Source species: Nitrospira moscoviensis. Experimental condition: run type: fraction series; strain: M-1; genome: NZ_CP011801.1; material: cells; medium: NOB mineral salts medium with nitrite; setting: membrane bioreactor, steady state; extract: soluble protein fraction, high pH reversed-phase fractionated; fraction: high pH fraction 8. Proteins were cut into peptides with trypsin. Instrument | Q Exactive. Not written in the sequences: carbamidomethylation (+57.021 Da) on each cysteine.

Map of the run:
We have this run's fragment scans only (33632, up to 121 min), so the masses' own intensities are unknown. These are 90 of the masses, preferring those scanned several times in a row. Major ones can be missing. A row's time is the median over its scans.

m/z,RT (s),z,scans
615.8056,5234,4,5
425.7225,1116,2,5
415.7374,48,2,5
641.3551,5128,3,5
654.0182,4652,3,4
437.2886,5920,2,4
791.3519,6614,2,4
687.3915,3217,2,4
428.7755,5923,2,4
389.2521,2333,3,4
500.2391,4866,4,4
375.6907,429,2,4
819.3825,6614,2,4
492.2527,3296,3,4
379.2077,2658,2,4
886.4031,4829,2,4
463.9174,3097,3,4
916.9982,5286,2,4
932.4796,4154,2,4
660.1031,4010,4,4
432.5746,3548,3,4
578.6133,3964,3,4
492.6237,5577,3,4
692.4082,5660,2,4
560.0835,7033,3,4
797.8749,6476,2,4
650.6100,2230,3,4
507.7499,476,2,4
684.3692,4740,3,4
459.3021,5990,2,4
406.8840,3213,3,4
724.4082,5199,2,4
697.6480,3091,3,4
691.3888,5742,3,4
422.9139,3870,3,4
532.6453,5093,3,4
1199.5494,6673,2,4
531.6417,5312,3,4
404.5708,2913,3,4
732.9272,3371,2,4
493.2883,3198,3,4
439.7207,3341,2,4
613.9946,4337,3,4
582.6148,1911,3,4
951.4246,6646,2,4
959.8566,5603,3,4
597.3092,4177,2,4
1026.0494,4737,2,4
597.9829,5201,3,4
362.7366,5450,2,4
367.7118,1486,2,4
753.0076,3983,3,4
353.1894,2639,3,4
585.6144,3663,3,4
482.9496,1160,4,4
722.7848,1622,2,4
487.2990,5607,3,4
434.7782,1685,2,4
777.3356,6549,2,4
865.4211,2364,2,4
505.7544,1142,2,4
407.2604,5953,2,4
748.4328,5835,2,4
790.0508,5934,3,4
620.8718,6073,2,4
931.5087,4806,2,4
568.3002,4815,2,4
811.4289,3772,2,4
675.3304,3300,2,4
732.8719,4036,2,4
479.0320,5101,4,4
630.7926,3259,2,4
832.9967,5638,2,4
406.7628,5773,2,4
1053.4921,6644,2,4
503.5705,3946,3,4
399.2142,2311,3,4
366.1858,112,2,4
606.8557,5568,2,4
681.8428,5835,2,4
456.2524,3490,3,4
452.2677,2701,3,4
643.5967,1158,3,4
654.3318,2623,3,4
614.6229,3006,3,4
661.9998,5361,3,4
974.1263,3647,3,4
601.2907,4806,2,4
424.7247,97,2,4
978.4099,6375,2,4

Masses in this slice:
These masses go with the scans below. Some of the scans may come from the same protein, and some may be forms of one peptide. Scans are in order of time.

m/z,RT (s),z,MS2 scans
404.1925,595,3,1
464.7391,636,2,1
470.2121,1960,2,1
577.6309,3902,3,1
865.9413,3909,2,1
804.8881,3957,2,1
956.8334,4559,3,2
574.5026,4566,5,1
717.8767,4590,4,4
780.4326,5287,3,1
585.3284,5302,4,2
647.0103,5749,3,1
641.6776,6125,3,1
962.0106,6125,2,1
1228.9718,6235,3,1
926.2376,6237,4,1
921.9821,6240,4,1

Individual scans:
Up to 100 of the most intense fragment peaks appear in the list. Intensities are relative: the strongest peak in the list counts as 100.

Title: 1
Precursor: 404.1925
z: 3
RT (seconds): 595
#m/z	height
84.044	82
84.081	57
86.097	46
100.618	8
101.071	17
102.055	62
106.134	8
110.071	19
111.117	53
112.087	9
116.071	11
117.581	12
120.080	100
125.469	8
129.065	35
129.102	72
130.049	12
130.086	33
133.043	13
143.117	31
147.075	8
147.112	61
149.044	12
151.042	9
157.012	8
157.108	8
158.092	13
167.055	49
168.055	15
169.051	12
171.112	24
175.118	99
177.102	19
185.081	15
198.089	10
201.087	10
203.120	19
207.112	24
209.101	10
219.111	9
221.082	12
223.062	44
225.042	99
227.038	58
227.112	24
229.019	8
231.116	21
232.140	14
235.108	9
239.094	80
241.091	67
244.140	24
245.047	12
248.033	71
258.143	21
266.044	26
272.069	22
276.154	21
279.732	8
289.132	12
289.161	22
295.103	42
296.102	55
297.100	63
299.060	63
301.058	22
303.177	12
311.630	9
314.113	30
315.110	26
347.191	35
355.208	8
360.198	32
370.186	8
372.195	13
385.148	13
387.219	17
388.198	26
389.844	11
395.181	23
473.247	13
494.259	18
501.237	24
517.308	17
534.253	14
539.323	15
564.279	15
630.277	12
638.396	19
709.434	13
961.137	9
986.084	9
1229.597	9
Plausible peptides:
1) SRQEESFAEK [very strong]
Source protein: 6-phosphogluconate dehydrogenase (Decarboxylating) (gnd, A0A0K2GAZ1)
Interpreted peaks:
- y1+, 147.112
- y2+, 276.154
- y3+, 347.191
- y4+, 494.259
- b2+, 244.140
- b3+, 372.195
- b4+, 501.237
- b5+, 630.277
- y1-H2O+, 129.102
- y1-NH3+, 130.086
- y2-H2O+, 258.143
- b2-NH3+, 227.112
- a4+, 473.247
- imm E-H2O, 84.044
- imm K-NH3, 84.081
- imm Q, 101.071
- imm E, 102.055
- imm R-NH3, 112.087
- imm F, 120.080

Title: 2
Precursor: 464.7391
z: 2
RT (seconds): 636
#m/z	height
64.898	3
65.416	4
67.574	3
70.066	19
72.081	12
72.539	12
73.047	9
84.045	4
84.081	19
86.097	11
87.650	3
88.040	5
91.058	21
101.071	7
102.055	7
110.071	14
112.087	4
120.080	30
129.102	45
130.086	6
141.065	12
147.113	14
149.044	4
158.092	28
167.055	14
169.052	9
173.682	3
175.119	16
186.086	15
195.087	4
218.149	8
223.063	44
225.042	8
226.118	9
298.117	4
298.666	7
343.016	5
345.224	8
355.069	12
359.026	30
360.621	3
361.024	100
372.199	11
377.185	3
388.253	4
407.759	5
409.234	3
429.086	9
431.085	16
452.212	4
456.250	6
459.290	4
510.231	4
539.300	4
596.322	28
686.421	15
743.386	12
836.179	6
Plausible peptides:
1) NAFGGHAVR [very strong]
Source protein: 6-phosphogluconate dehydrogenase (Decarboxylating) (gnd, A0A0K2GAZ1)
Interpreted peaks:
- y1+, 175.119
- y3+, 345.224
- y5+, 539.300
- y6+, 596.322
- y6++, 298.666
- y7+, 743.386
- y7++, 372.199
- b2+, 186.086
- a2+, 158.092
- imm V, 72.081
- imm H, 110.071
- imm R-NH3, 112.087
- imm F, 120.080

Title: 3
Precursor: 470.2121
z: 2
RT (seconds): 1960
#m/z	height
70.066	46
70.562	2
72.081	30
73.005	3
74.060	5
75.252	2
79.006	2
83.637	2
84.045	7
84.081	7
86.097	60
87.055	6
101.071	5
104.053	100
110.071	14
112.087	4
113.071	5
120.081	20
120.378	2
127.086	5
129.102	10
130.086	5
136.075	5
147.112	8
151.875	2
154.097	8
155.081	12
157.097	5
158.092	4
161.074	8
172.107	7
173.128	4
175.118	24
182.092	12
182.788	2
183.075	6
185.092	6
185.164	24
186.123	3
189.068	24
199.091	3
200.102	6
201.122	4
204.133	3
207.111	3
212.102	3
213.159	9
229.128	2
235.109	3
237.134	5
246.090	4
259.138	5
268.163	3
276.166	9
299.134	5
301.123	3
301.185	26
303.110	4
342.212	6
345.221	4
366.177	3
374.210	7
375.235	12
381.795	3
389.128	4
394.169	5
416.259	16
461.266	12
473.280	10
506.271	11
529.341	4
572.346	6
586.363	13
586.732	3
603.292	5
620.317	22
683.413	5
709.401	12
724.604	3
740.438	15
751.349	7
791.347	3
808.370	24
Plausible peptides:
1) MGMNMVTR [very strong]
Source protein: 6-phosphogluconate dehydrogenase (Decarboxylating) (gnd, A0A0K2GAZ1)
Interpreted peaks:
- y1+, 175.118
- y2+, 276.166
- y3+, 375.235
- y4+, 506.271
- y5+, 620.317
- y6+, 751.349
- y7+, 808.370
- b2+, 189.068
- y1-NH3+, 158.092
- y2-NH3+, 259.138
- y5-NH3+, 603.292
- y7-NH3+, 791.347
- a2+, 161.074
- int GMN, 303.110
- imm V, 72.081
- imm T, 74.060
- imm N, 87.055
- imm M, 104.053
- imm R-NH3, 112.087

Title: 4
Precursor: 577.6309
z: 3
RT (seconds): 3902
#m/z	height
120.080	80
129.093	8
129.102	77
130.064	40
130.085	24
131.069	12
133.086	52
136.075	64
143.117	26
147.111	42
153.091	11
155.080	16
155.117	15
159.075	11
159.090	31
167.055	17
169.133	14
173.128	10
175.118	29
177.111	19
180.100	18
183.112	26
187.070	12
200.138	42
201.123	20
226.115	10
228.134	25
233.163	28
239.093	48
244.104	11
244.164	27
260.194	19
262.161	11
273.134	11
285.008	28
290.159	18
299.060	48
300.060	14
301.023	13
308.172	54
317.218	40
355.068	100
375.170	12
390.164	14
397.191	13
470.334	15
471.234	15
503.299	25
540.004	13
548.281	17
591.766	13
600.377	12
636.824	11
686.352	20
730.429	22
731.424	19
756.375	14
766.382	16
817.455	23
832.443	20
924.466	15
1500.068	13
Plausible peptides:
1) GIHYVDAGTSGGIWGLK [very strong]
Source protein: 6-phosphogluconate dehydrogenase (Decarboxylating) (gnd, A0A0K2GAZ1)
Interpreted peaks:
- y1+, 147.111
- y2+, 260.194
- y3+, 317.218
- y4+, 503.299
- y7+, 730.429
- y8+, 817.455
- b3+, 308.172
- b4+, 471.234
- b7+, 756.375
- y1-H2O+, 129.102
- y1-NH3+, 130.085
- b3-H2O+, 290.159
- a2+, 143.117
- int GGI, 228.134
- imm Y, 136.075
- imm W, 159.090

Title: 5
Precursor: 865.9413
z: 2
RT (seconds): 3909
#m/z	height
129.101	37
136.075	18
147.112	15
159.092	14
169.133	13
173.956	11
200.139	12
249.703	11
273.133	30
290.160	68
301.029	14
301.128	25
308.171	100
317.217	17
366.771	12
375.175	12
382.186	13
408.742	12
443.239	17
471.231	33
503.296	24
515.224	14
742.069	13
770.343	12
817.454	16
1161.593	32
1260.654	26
The same neutral mass as scan 4, at another charge and at about the same time. Shared peaks include that scan's b3+, b4+, y1+, y3+, y4+ and y8+.
Plausible peptides:
1) GIHYVDAGTSGGIWGLK [strong]
Source protein: 6-phosphogluconate dehydrogenase (Decarboxylating) (gnd, A0A0K2GAZ1)
Interpreted peaks:
- y1+, 147.112
- y3+, 317.217
- y4+, 503.296
- y8+, 817.454
- y12+, 1161.593
- y13+, 1260.654
- b3+, 308.171
- b4+, 471.231
- y1-H2O+, 129.101
- b3-H2O+, 290.160
- a4+, 443.239
- int HY-CO, 273.133
- int HY, 301.128
- int HYVD, 515.224
- imm Y, 136.075
- imm W, 159.092

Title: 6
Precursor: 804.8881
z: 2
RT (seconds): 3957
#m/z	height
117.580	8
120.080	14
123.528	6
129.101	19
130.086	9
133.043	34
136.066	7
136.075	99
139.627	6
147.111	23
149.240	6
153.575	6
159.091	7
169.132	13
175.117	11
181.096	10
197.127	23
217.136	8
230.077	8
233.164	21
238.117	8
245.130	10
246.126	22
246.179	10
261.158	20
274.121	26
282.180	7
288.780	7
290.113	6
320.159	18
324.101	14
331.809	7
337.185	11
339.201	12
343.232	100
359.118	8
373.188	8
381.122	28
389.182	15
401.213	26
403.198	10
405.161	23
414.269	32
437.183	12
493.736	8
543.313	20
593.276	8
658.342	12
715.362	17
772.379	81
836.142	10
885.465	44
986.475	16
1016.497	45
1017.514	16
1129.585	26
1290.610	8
Plausible peptides:
1) VGYCLMIGGDEAPVK [very strong]
Source protein: 6-phosphogluconate dehydrogenase (Decarboxylating) (gnd, A0A0K2GAZ1)
Interpreted peaks:
- y1+, 147.111
- y2+, 246.179
- y3+, 343.232
- y4+, 414.269
- y5+, 543.313
- y6+, 658.342
- y7+, 715.362
- y8+, 772.379
- y9+, 885.465
- y10+, 1016.497
- y11+, 1129.585
- b3+, 320.159
- b5+, 593.276
- y1-NH3+, 130.086
- a2+, 129.101
- int PV-CO, 169.132
- int PV, 197.127
- int LM-CO, 217.136
- int GGD, 230.077
- int LM, 245.130
- int CL-CO, 246.126
- int CL, 274.121
- int YC, 324.101
- int GGDE, 359.118
- int GYC, 381.122
- int CLM, 405.161
- int YCL, 437.183
- imm C(cam), 133.043
- imm Y, 136.075

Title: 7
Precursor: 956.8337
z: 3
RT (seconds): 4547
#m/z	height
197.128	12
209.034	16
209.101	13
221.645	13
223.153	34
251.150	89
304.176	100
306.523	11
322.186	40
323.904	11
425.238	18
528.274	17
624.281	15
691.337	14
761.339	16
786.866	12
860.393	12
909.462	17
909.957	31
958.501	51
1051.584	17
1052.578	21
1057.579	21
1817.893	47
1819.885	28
Plausible peptides:
1) HLAPVFTTLAPPDGWAHVGAVGAGHYVK [weak]
Source protein: 6-phosphogluconate dehydrogenase (Decarboxylating) (gnd, A0A0K2GAZ1), if the peptide is right
Interpreted peaks:
- y10+, 958.501
- y11+, 1057.579
- y18+, 1817.893
- y18++, 909.462
- b2+, 251.150
- b3+, 322.186
- b10+, 1051.584
- b3-H2O+, 304.176
- b8-H2O++, 425.238
- a2+, 223.153
- int PV, 197.128
- int AH, 209.101
- y18++ 13C, 909.957

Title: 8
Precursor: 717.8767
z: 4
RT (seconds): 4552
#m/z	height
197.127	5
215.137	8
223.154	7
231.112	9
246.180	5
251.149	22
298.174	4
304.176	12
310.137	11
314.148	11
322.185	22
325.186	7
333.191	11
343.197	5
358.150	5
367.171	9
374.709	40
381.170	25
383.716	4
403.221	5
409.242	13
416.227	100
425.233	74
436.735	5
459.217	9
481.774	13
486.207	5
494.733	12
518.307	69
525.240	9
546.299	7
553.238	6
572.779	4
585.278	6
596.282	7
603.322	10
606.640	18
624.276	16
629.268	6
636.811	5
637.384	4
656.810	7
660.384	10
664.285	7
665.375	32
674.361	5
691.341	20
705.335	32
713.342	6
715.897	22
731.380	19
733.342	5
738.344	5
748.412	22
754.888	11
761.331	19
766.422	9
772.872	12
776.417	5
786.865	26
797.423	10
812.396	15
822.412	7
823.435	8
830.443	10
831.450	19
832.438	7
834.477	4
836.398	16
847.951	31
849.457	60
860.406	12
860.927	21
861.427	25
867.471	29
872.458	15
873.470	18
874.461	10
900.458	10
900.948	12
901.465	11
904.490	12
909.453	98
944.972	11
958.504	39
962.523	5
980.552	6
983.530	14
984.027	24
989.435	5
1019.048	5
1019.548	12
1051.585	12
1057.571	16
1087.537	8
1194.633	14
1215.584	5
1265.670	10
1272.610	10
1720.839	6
Plausible peptides:
1) HLAPVFTTLAPPDGWAHVGAVGAGHYVK [very strong]
Source protein: 6-phosphogluconate dehydrogenase (Decarboxylating) (gnd, A0A0K2GAZ1)
Interpreted peaks:
- y2+, 246.180
- y3+, 409.242
- y4+, 546.299
- y5+, 603.322
- y6+, 674.361
- y7+, 731.380
- y8+, 830.443
- y10+, 958.504
- y11+, 1057.571
- y12+, 1194.633
- y13+, 1265.670
- y15++, 754.888
- y16++, 812.396
- y17+, 1720.839
- y17++, 860.927
- y18++, 909.453
- y18+++, 606.640
- y19++, 944.972
- b2+, 251.149
- b3+, 322.185
- b5+, 518.307
- b6+, 665.375
- b6++, 333.191
- b7+, 766.422
- b7++, 383.716
- b8+, 867.471
- b9+, 980.552
- b10+, 1051.585
- y18-NH3++, 900.948
- b3-H2O+, 304.176
- b7-H2O+, 748.412
- b7-H2O++, 374.709
- b8-H2O+, 849.457
- b8-H2O++, 425.233
- b9-H2O++, 481.774
- a2+, 223.154
- a6+, 637.384
- int PV, 197.127
- int TL, 215.137
- int PPD, 310.137
- int GHY, 358.150
- int PPDGW, 553.238
- int PPDGWA, 624.276
- int PDGWAH, 664.285
- y17++ 13C, 861.427

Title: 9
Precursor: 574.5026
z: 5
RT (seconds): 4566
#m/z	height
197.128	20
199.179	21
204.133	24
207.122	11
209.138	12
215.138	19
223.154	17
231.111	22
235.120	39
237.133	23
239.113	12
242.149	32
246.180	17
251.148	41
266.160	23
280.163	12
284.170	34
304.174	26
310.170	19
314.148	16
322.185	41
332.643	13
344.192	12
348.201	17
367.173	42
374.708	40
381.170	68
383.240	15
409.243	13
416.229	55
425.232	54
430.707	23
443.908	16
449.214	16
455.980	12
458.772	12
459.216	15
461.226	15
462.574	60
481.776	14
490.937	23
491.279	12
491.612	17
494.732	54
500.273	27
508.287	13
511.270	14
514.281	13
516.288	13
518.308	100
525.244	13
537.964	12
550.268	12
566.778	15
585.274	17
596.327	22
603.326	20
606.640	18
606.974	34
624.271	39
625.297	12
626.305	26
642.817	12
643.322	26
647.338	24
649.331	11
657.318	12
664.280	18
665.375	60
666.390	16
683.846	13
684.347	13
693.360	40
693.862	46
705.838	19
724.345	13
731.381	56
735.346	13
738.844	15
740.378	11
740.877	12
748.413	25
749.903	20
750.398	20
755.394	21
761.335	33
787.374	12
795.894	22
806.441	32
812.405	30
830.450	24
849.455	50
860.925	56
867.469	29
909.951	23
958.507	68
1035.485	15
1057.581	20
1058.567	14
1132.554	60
The same neutral mass as scan 8, at another charge and at about the same time. The peaks in common include scan 8's y5+, y7+, y8+, y10+, y11+, y16++, y17++ and y18+++.
Plausible peptides:
1) HLAPVFTTLAPPDGWAHVGAVGAGHYVK [very strong]
Source protein: 6-phosphogluconate dehydrogenase (Decarboxylating) (gnd, A0A0K2GAZ1)
Interpreted peaks:
- y2+, 246.180
- y3+, 409.243
- y5+, 603.326
- y7+, 731.381
- y8+, 830.450
- y10+, 958.507
- y11+, 1057.581
- y16++, 812.405
- y17++, 860.925
- y18+++, 606.640
- b2+, 251.148
- b3+, 322.185
- b5+, 518.308
- b6+, 665.375
- b8+, 867.469
- b3-H2O+, 304.174
- b7-H2O+, 748.413
- b7-H2O++, 374.708
- b8-H2O+, 849.455
- b8-H2O++, 425.232
- b9-H2O++, 481.776
- a2+, 223.154
- int PDGWAH, 664.280
- y18+++ 13C, 606.974
Apparently also in the isolation window: AAGRPGHIFNLGHGILPSTPVDHVAATIEMVHK [z=6] - y2+ 284.170, y3+ 383.240, y4+ 514.281, y5+ 643.322, b7+ 647.338

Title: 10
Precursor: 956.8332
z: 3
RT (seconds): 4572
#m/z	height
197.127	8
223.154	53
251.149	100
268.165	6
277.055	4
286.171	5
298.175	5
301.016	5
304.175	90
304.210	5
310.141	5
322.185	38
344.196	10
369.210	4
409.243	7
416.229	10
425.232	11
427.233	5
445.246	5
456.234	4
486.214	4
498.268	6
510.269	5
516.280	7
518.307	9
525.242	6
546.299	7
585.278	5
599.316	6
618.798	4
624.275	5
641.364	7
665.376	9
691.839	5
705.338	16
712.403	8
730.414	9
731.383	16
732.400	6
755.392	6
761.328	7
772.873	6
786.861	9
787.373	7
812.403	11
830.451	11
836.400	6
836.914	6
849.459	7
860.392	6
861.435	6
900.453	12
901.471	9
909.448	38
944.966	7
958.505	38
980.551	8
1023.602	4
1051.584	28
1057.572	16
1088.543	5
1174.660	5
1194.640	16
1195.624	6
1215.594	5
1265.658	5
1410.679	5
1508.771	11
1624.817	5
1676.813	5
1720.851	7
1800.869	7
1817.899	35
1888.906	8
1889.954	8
Same neutral mass as scan 8, at another charge and at about the same time. The peaks in common include scan 8's y10+, y11+, y12+, y13+, y16++, y17+, y18++ and y19++.
Plausible peptides:
1) HLAPVFTTLAPPDGWAHVGAVGAGHYVK [very strong]
Source protein: 6-phosphogluconate dehydrogenase (Decarboxylating) (gnd, A0A0K2GAZ1)
Interpreted peaks:
- y3+, 409.243
- y4+, 546.299
- y7+, 731.383
- y8+, 830.451
- y10+, 958.505
- y11+, 1057.572
- y12+, 1194.640
- y13+, 1265.658
- y15+, 1508.771
- y16++, 812.403
- y17+, 1720.851
- y18+, 1817.899
- y18++, 909.448
- y19++, 944.966
- b2+, 251.149
- b3+, 322.185
- b5+, 518.307
- b6+, 665.376
- b9+, 980.551
- b10+, 1051.584
- y18-NH3+, 1800.869
- y18-H2O++, 900.453
- b3-H2O+, 304.175
- b8-H2O+, 849.459
- b8-H2O++, 425.232
- a2+, 223.154
- int PV, 197.127
- int APV, 268.165
- int PPD, 310.141
- int PVF, 344.196
- int PVFT, 445.246
- int PPDGWA, 624.275

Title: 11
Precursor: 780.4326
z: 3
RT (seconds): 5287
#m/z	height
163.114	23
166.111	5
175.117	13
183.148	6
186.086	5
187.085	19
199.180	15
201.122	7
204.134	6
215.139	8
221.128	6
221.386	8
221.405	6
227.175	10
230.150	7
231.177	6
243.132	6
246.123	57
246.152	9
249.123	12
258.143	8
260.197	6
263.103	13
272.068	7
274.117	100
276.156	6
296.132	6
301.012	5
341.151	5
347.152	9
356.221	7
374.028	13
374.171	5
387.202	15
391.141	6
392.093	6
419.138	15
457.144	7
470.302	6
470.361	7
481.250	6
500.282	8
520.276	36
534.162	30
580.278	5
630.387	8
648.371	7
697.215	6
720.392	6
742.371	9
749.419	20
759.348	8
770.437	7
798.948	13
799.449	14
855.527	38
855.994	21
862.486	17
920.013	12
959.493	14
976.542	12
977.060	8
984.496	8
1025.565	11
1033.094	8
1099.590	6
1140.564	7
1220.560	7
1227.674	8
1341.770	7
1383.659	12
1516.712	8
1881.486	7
Plausible peptides:
1) SWLLELGAGALKEDPKLEQLK isolated at M+1 [very strong]
Source protein: 6-phosphogluconate dehydrogenase (Decarboxylating) (gnd, A0A0K2GAZ1)
Interpreted peaks:
- y2+, 260.197
- y5+, 630.387
- y7+, 855.527
- y9+, 1099.590
- y10+, 1227.674
- y14++, 770.437
- y15++, 798.948
- y17++, 920.013
- y18++, 976.542
- y19++, 1033.094
- b2+, 274.117
- b3+, 387.202
- b4+, 500.282
- b7+, 799.449
- a2+, 246.123
- int GAG, 186.086

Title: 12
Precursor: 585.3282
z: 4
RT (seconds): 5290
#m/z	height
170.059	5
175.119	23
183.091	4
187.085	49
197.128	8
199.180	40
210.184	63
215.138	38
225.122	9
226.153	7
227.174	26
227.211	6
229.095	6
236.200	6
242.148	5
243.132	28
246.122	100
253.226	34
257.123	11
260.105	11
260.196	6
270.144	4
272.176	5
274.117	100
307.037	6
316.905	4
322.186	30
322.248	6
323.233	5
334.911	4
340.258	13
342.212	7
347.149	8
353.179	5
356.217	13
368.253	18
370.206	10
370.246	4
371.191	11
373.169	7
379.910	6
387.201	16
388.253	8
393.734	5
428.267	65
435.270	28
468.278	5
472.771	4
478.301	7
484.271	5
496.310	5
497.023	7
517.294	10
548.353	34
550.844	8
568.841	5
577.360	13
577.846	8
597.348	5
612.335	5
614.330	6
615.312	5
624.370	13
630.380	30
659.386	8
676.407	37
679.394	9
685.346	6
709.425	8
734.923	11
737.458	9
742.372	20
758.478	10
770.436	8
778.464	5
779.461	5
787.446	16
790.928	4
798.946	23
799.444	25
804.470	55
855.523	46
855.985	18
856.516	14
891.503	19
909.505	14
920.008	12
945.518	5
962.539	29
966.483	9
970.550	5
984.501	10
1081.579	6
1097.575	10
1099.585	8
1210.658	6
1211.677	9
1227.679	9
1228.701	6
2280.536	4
Plausible peptides:
1) SWLLELGAGALKEDPKLEQLK [very strong]
Source protein: 6-phosphogluconate dehydrogenase (Decarboxylating) (gnd, A0A0K2GAZ1)
Interpreted peaks:
- y2+, 260.196
- y3+, 388.253
- y4+, 517.294
- y5+, 630.380
- y6+, 758.478
- y7+, 855.523
- y7++, 428.267
- y8+, 970.550
- y9+, 1099.585
- y10+, 1227.679
- y13++, 734.923
- y14++, 770.436
- y15++, 798.946
- y17++, 920.008
- b2+, 274.117
- b3+, 387.201
- y9-H2O+, 1081.579
- y10-NH3+, 1210.658
- a2+, 246.122
- int LGA, 242.148
- int GAGA, 257.123
- int LEQ-H2O, 353.179
- int LLE, 356.217
- int LEQ, 371.191
- int KED, 373.169
- int PKLE, 468.278
- int LEQL, 484.271
- int PKLEQL, 709.425
- y15++ 13C, 799.444

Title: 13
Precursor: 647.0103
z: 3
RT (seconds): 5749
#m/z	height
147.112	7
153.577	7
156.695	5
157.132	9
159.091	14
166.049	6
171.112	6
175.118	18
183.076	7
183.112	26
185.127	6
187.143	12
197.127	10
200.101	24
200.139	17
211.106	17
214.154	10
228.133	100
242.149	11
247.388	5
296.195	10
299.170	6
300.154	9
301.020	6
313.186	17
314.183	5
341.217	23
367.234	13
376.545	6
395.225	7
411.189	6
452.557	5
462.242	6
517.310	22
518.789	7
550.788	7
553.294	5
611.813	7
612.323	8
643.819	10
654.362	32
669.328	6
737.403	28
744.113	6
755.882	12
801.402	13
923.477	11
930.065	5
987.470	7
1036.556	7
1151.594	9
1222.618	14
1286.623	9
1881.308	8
Plausible peptides:
1) LNLAQIADLWM(+15.99)HGSVVR [very strong]
Source protein: 6-phosphogluconate dehydrogenase (Decarboxylating) (gnd, A0A0K2GAZ1)
Interpreted peaks:
- y1+, 175.118
- y5+, 517.310
- y6+, 654.362
- y7+, 801.402
- y8+, 987.470
- y9++, 550.788
- y11+, 1286.623
- y11++, 643.819
- b2+, 228.133
- b3+, 341.217
- y7-CH4SO+, 737.403
- y8-CH4SO+, 923.477
- y9-CH4SO++, 518.789
- y10-CH4SO+, 1151.594
- y11-CH4SO++, 611.813
- y13-NH3++, 755.882
- b2-NH3+, 211.106
- b4-NH3+, 395.225
- a2+, 200.139
- int LA-CO, 157.132
- int LA, 185.127
- int AQ, 200.101
- int QI-CO, 214.154
- int QI, 242.149
- int NLA, 299.170
- int IAD, 300.154
- int LAQ, 313.186
- imm W, 159.091

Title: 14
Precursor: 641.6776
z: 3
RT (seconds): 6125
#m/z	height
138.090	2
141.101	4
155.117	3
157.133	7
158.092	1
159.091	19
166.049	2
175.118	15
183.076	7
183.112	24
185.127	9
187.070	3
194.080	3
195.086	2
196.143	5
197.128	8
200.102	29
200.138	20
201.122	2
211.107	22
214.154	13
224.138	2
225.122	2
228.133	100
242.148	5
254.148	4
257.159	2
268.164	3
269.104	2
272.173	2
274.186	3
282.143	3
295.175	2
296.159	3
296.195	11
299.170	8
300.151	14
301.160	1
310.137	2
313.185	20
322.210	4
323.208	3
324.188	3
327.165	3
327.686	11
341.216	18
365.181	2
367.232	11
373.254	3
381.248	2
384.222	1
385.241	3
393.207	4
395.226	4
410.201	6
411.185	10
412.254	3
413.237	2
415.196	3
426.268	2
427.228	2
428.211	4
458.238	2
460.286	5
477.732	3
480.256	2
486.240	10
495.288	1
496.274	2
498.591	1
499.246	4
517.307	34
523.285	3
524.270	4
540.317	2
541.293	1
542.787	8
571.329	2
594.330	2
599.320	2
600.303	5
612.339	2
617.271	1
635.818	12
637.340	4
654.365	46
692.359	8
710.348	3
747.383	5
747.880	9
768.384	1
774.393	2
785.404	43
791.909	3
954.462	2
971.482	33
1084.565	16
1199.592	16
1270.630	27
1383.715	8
Compared with scan 13, this peptide measures about 16.00 Da lighter. The peaks in common include scan 13's b2+, b3+, y1+, y5+ and y6+. Shifted by that mass, divided by the ion's charge: scan 13's y7+ to 785.404, y8+ to 971.482, y9++ to 542.787, y11+ to 1270.630, y11++ to 635.818.
Plausible peptides:
1) LNLAQIADLWMHGSVVR [very strong]
Source protein: 6-phosphogluconate dehydrogenase (Decarboxylating) (gnd, A0A0K2GAZ1)
Interpreted peaks:
- y1+, 175.118
- y2+, 274.186
- y3+, 373.254
- y4+, 460.286
- y5+, 517.307
- y6+, 654.365
- y6++, 327.686
- y7+, 785.404
- y7++, 393.207
- y8+, 971.482
- y8++, 486.240
- y9+, 1084.565
- y9++, 542.787
- y10+, 1199.592
- y10++, 600.303
- y11+, 1270.630
- y11++, 635.818
- y12+, 1383.715
- y12++, 692.359
- y14++, 791.909
- b2+, 228.133
- b3+, 341.216
- b4+, 412.254
- b5+, 540.317
- y1-NH3+, 158.092
- y2-NH3+, 257.159
- y6-NH3+, 637.340
- y7-NH3+, 768.384
- y8-NH3+, 954.462
- y8-NH3++, 477.732
- y13-H2O++, 747.383
- y13-NH3++, 747.880
- b2-NH3+, 211.107
- b3-H2O+, 323.208
- b3-NH3+, 324.188
- b4-NH3+, 395.226
- b5-NH3+, 523.285
- a2+, 200.138
- int LA-CO, 157.133
- int LA, 185.127
- int AD, 187.070
- int HG, 195.086
- int AQ, 200.102
- int QI-CO, 214.154
- int QI, 242.148
- int MH, 269.104
- int NLA, 299.170
- int IAD, 300.151
- int LAQ, 313.185
- int AQIA, 384.222
- int IADL, 413.237
- int DLW, 415.196
- int LAQI, 426.268
- int NLAQ, 427.228
- int QIAD, 428.211
- imm W, 159.091

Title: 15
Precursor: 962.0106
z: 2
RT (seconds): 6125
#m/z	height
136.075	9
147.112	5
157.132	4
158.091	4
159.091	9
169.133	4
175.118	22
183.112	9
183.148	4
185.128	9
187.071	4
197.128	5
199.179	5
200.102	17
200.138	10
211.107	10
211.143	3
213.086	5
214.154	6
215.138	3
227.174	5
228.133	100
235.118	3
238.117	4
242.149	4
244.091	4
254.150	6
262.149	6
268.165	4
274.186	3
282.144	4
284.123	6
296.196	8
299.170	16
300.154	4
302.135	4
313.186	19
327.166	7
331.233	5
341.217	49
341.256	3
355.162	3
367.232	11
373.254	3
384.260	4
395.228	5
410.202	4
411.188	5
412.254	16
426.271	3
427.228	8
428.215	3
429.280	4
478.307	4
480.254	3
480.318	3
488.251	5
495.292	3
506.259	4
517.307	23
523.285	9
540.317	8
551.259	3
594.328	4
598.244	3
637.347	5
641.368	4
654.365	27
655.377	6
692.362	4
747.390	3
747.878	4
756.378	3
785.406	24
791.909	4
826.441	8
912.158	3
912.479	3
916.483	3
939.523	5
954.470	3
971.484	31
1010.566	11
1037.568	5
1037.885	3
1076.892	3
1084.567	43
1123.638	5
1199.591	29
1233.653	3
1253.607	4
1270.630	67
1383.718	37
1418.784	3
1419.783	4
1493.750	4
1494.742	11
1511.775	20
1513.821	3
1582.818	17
Same neutral mass as scan 14, in a different charge state and at about the same time. Shared peaks include scan 14's y7+, y8+, y9+, y10+, y11+, y12+, y12++ and y14++.
Plausible peptides:
1) LNLAQIADLWMHGSVVR [very strong]
Source protein: 6-phosphogluconate dehydrogenase (Decarboxylating) (gnd, A0A0K2GAZ1)
Interpreted peaks:
- y1+, 175.118
- y2+, 274.186
- y3+, 373.254
- y5+, 517.307
- y6+, 654.365
- y7+, 785.406
- y8+, 971.484
- y9+, 1084.567
- y10+, 1199.591
- y11+, 1270.630
- y12+, 1383.718
- y12++, 692.362
- y13+, 1511.775
- y14+, 1582.818
- y14++, 791.909
- b2+, 228.133
- b3+, 341.217
- b4+, 412.254
- b5+, 540.317
- y1-NH3+, 158.091
- y11-NH3+, 1253.607
- y13-H2O+, 1493.750
- y13-NH3+, 1494.742
- y13-H2O++, 747.390
- y13-NH3++, 747.878
- b2-NH3+, 211.107
- b4-NH3+, 395.228
- b5-NH3+, 523.285
- a2+, 200.138
- a4+, 384.260
- int LA-CO, 157.132
- int LA, 185.128
- int AD, 187.071
- int AQ, 200.102
- int QI-CO, 214.154
- int QI, 242.149
- int NLA, 299.170
- int IAD, 300.154
- int LAQ, 313.186
- int LAQI, 426.271
- int NLAQ, 427.228
- int QIAD, 428.215
- imm W, 159.091

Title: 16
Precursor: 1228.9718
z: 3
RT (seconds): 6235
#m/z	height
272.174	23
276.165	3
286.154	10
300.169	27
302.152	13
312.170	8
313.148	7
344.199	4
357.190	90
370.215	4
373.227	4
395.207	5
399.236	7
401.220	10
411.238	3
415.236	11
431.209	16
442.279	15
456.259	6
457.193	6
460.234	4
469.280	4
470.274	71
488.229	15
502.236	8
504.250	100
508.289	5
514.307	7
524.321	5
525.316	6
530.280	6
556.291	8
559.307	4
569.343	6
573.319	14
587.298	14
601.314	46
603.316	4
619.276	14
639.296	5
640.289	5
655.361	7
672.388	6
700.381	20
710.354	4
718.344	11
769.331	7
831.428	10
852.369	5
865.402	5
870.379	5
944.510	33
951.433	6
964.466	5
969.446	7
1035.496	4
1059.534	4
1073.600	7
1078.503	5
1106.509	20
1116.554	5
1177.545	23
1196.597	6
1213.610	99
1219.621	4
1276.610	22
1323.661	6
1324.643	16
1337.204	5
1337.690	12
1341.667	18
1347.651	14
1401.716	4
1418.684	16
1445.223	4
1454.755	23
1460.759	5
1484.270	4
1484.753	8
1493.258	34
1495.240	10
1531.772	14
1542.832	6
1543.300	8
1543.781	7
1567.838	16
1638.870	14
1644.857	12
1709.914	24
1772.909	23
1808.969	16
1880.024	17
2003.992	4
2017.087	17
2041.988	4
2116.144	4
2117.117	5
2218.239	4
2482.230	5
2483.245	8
Plausible peptides:
1) AVWIMVPSGAPTEETVHAVAALLQPGDIIVDGGNTR [very strong]
Source protein: 6-phosphogluconate dehydrogenase (Decarboxylating) (gnd, A0A0K2GAZ1)
Interpreted peaks:
- y2+, 276.165
- y5+, 504.250
- y6+, 619.276
- y7+, 718.344
- y8+, 831.428
- y9+, 944.510
- y10+, 1059.534
- y11+, 1116.554
- y12+, 1213.610
- y13+, 1341.667
- y14+, 1454.755
- y15+, 1567.838
- y16+, 1638.870
- y17+, 1709.914
- y18+, 1808.969
- y19+, 1880.024
- y20+, 2017.087
- y21+, 2116.144
- y30++, 1493.258
- b3+, 357.190
- b4+, 470.274
- b5+, 601.314
- b6+, 700.381
- b29++, 1484.270
- y12-NH3+, 1196.597
- y13-H2O+, 1323.661
- y13-NH3+, 1324.643
- y30-NH3++, 1484.753
- a4+, 442.279
- a5+, 573.319
- a6+, 672.388
- int WI-CO, 272.174
- int VW, 286.154
- int WI, 300.169
- int PSGA, 313.148
- int IMV, 344.199
- int VWI, 399.236
- int WIM, 431.209
- int PTEE, 457.193
- int VWIM, 530.280

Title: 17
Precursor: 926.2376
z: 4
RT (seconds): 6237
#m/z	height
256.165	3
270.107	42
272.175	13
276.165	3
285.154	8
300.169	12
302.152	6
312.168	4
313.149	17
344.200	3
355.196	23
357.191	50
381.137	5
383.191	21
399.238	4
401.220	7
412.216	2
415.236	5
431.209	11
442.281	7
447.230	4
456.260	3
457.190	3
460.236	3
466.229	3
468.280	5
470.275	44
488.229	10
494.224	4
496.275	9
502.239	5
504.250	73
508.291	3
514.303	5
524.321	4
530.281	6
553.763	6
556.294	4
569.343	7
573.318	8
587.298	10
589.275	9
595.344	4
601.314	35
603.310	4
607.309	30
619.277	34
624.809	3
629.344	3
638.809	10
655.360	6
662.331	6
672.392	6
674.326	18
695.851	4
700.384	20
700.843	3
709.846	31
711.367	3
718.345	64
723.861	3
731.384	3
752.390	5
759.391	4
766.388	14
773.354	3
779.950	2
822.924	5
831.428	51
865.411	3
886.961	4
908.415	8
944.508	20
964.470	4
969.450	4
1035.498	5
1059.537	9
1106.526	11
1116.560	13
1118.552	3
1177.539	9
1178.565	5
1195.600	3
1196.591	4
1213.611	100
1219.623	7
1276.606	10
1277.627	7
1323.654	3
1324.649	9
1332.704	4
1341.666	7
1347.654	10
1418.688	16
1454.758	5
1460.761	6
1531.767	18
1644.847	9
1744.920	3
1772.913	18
Plausible peptides:
1) AVWIMVPSGAPTEETVH(+15.99)AVAALLQPGDIIVDGGNTR isolated at M+1 [weak]
2) AVWIMVP(+15.99)SGAPTEETVHAVAALLQPGDIIVDGGNTR isolated at M+1 [very weak]
3) AVWIMVPSGAP(+15.99)TEETVHAVAALLQPGDIIVDGGNTR isolated at M+1 [very weak]
Same sequence; the site is what is uncertain.
Source protein: 6-phosphogluconate dehydrogenase (Decarboxylating) (gnd, A0A0K2GAZ1)
Interpreted peaks, assuming the first:
- y2+, 276.165
- y4+, 447.230
- y5+, 504.250
- y6+, 619.277
- y7+, 718.345
- y8+, 831.428
- y9+, 944.508
- y10+, 1059.537
- y11+, 1116.560
- y12+, 1213.611
- y12++, 607.309
- y13+, 1341.666
- y14+, 1454.758
- b3+, 357.191
- b4+, 470.275
- b5+, 601.314
- b6+, 700.384
- y12-H2O+, 1195.600
- y12-NH3+, 1196.591
- y13-H2O+, 1323.654
- y13-NH3+, 1324.649
- y13-H2O++, 662.331
- a4+, 442.281
- a5+, 573.318
- a6+, 672.392
- int AAL, 256.165
- int PGD, 270.107
- int WI-CO, 272.175
- int WI, 300.169
- int PSGA, 313.149
- int IMV, 344.200
- int PGDI, 383.191
- int VWI, 399.238
- int WIM, 431.209
- int PTEE, 457.190
- int PGDII, 496.275
- int VWIM, 530.281
- int PGDIIV, 595.344

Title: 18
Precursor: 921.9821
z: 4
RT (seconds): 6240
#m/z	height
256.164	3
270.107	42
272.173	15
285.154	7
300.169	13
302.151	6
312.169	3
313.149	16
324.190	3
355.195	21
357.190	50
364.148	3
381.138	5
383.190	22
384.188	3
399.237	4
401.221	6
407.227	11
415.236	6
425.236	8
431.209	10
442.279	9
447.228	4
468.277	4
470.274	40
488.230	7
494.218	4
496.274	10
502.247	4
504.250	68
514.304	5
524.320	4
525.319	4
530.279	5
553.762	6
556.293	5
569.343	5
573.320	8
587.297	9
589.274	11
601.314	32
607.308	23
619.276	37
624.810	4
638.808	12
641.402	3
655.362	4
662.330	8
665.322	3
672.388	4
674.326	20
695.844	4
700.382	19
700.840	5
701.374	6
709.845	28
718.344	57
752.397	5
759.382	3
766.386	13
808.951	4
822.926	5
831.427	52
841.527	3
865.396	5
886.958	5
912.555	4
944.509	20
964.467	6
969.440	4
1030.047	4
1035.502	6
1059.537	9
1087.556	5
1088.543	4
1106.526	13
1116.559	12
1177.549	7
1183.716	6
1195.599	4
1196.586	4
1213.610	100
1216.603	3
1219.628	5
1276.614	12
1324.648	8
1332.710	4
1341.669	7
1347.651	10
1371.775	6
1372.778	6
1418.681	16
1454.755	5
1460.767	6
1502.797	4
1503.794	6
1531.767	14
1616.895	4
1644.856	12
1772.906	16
Same neutral mass as scan 16, in a different charge state and at about the same time. The peaks in common include that scan's y7+, y8+, y9+, y10+, y11+, y12+, y13+ and y14+.
Plausible peptides:
1) AVWIMVPSGAPTEETVHAVAALLQPGDIIVDGGNTR [strong]
Source protein: 6-phosphogluconate dehydrogenase (Decarboxylating) (gnd, A0A0K2GAZ1)
Interpreted peaks:
- y4+, 447.228
- y5+, 504.250
- y6+, 619.276
- y7+, 718.344
- y8+, 831.427
- y9+, 944.509
- y10+, 1059.537
- y11+, 1116.559
- y12+, 1213.610
- y12++, 607.308
- y13+, 1341.669
- y14+, 1454.755
- b3+, 357.190
- b4+, 470.274
- b5+, 601.314
- b6+, 700.382
- y12-H2O+, 1195.599
- y12-NH3+, 1196.586
- y13-NH3+, 1324.648
- y13-H2O++, 662.330
- a4+, 442.279
- a5+, 573.320
- a6+, 672.388
- int AAL, 256.164
- int PGD, 270.107
- int WI-CO, 272.173
- int WI, 300.169
- int PSGA, 313.149
- int PGDI, 383.190
- int VWI, 399.237
- int WIM, 431.209
- int PGDII, 496.274
- int VWIM, 530.279
Apparently also in the isolation window: QVITFDGDGNVLMGMGTLATVGALKPR [z=3] - y6+ 641.402, y9+ 912.555, y12+ 1183.716, y14+ 1371.775

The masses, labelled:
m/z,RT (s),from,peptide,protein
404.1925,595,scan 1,SRQEESFAEK,gnd
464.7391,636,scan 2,NAFGGHAVR,gnd
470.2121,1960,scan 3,MGMNMVTR,gnd
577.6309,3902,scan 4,GIHYVDAGTSGGIWGLK,gnd
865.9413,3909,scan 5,GIHYVDAGTSGGIWGLK,gnd
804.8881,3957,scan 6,VGYCLMIGGDEAPVK,gnd
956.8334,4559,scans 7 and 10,HLAPVFTTLAPPDGWAHVGAVGAGHYVK,gnd
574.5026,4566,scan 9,HLAPVFTTLAPPDGWAHVGAVGAGHYVK,gnd
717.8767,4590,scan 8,HLAPVFTTLAPPDGWAHVGAVGAGHYVK,gnd
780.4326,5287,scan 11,SWLLELGAGALKEDPKLEQLK isolated at M+1,gnd
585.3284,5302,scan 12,SWLLELGAGALKEDPKLEQLK,gnd
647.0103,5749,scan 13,LNLAQIADLWM(+15.99)HGSVVR,gnd
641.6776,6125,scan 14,LNLAQIADLWMHGSVVR,gnd
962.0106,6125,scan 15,LNLAQIADLWMHGSVVR,gnd
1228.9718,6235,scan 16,AVWIMVPSGAPTEETVHAVAALLQPGDIIVDGGNTR,gnd
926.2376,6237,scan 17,AVWIMVPSGAPTEETVH(+15.99)AVAALLQPGDIIVDGGNTR isolated at M+1 (site uncertain),gnd
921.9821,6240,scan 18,AVWIMVPSGAPTEETVHAVAALLQPGDIIVDGGNTR,gnd

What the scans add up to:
- Scans 1, 2, 3, 4, 5, 6, 8, 9, 10, 11, 12, 13, 14, 15, 16, 17 and 18: 9 peptides of 6-phosphogluconate dehydrogenase (Decarboxylating) (gnd, A0A0K2GAZ1). These scans cover residues 11-18, 62-97, 112-171, 199-236, 272-281 and 288-296 of its 297 residues. Scan 7 may belong here too.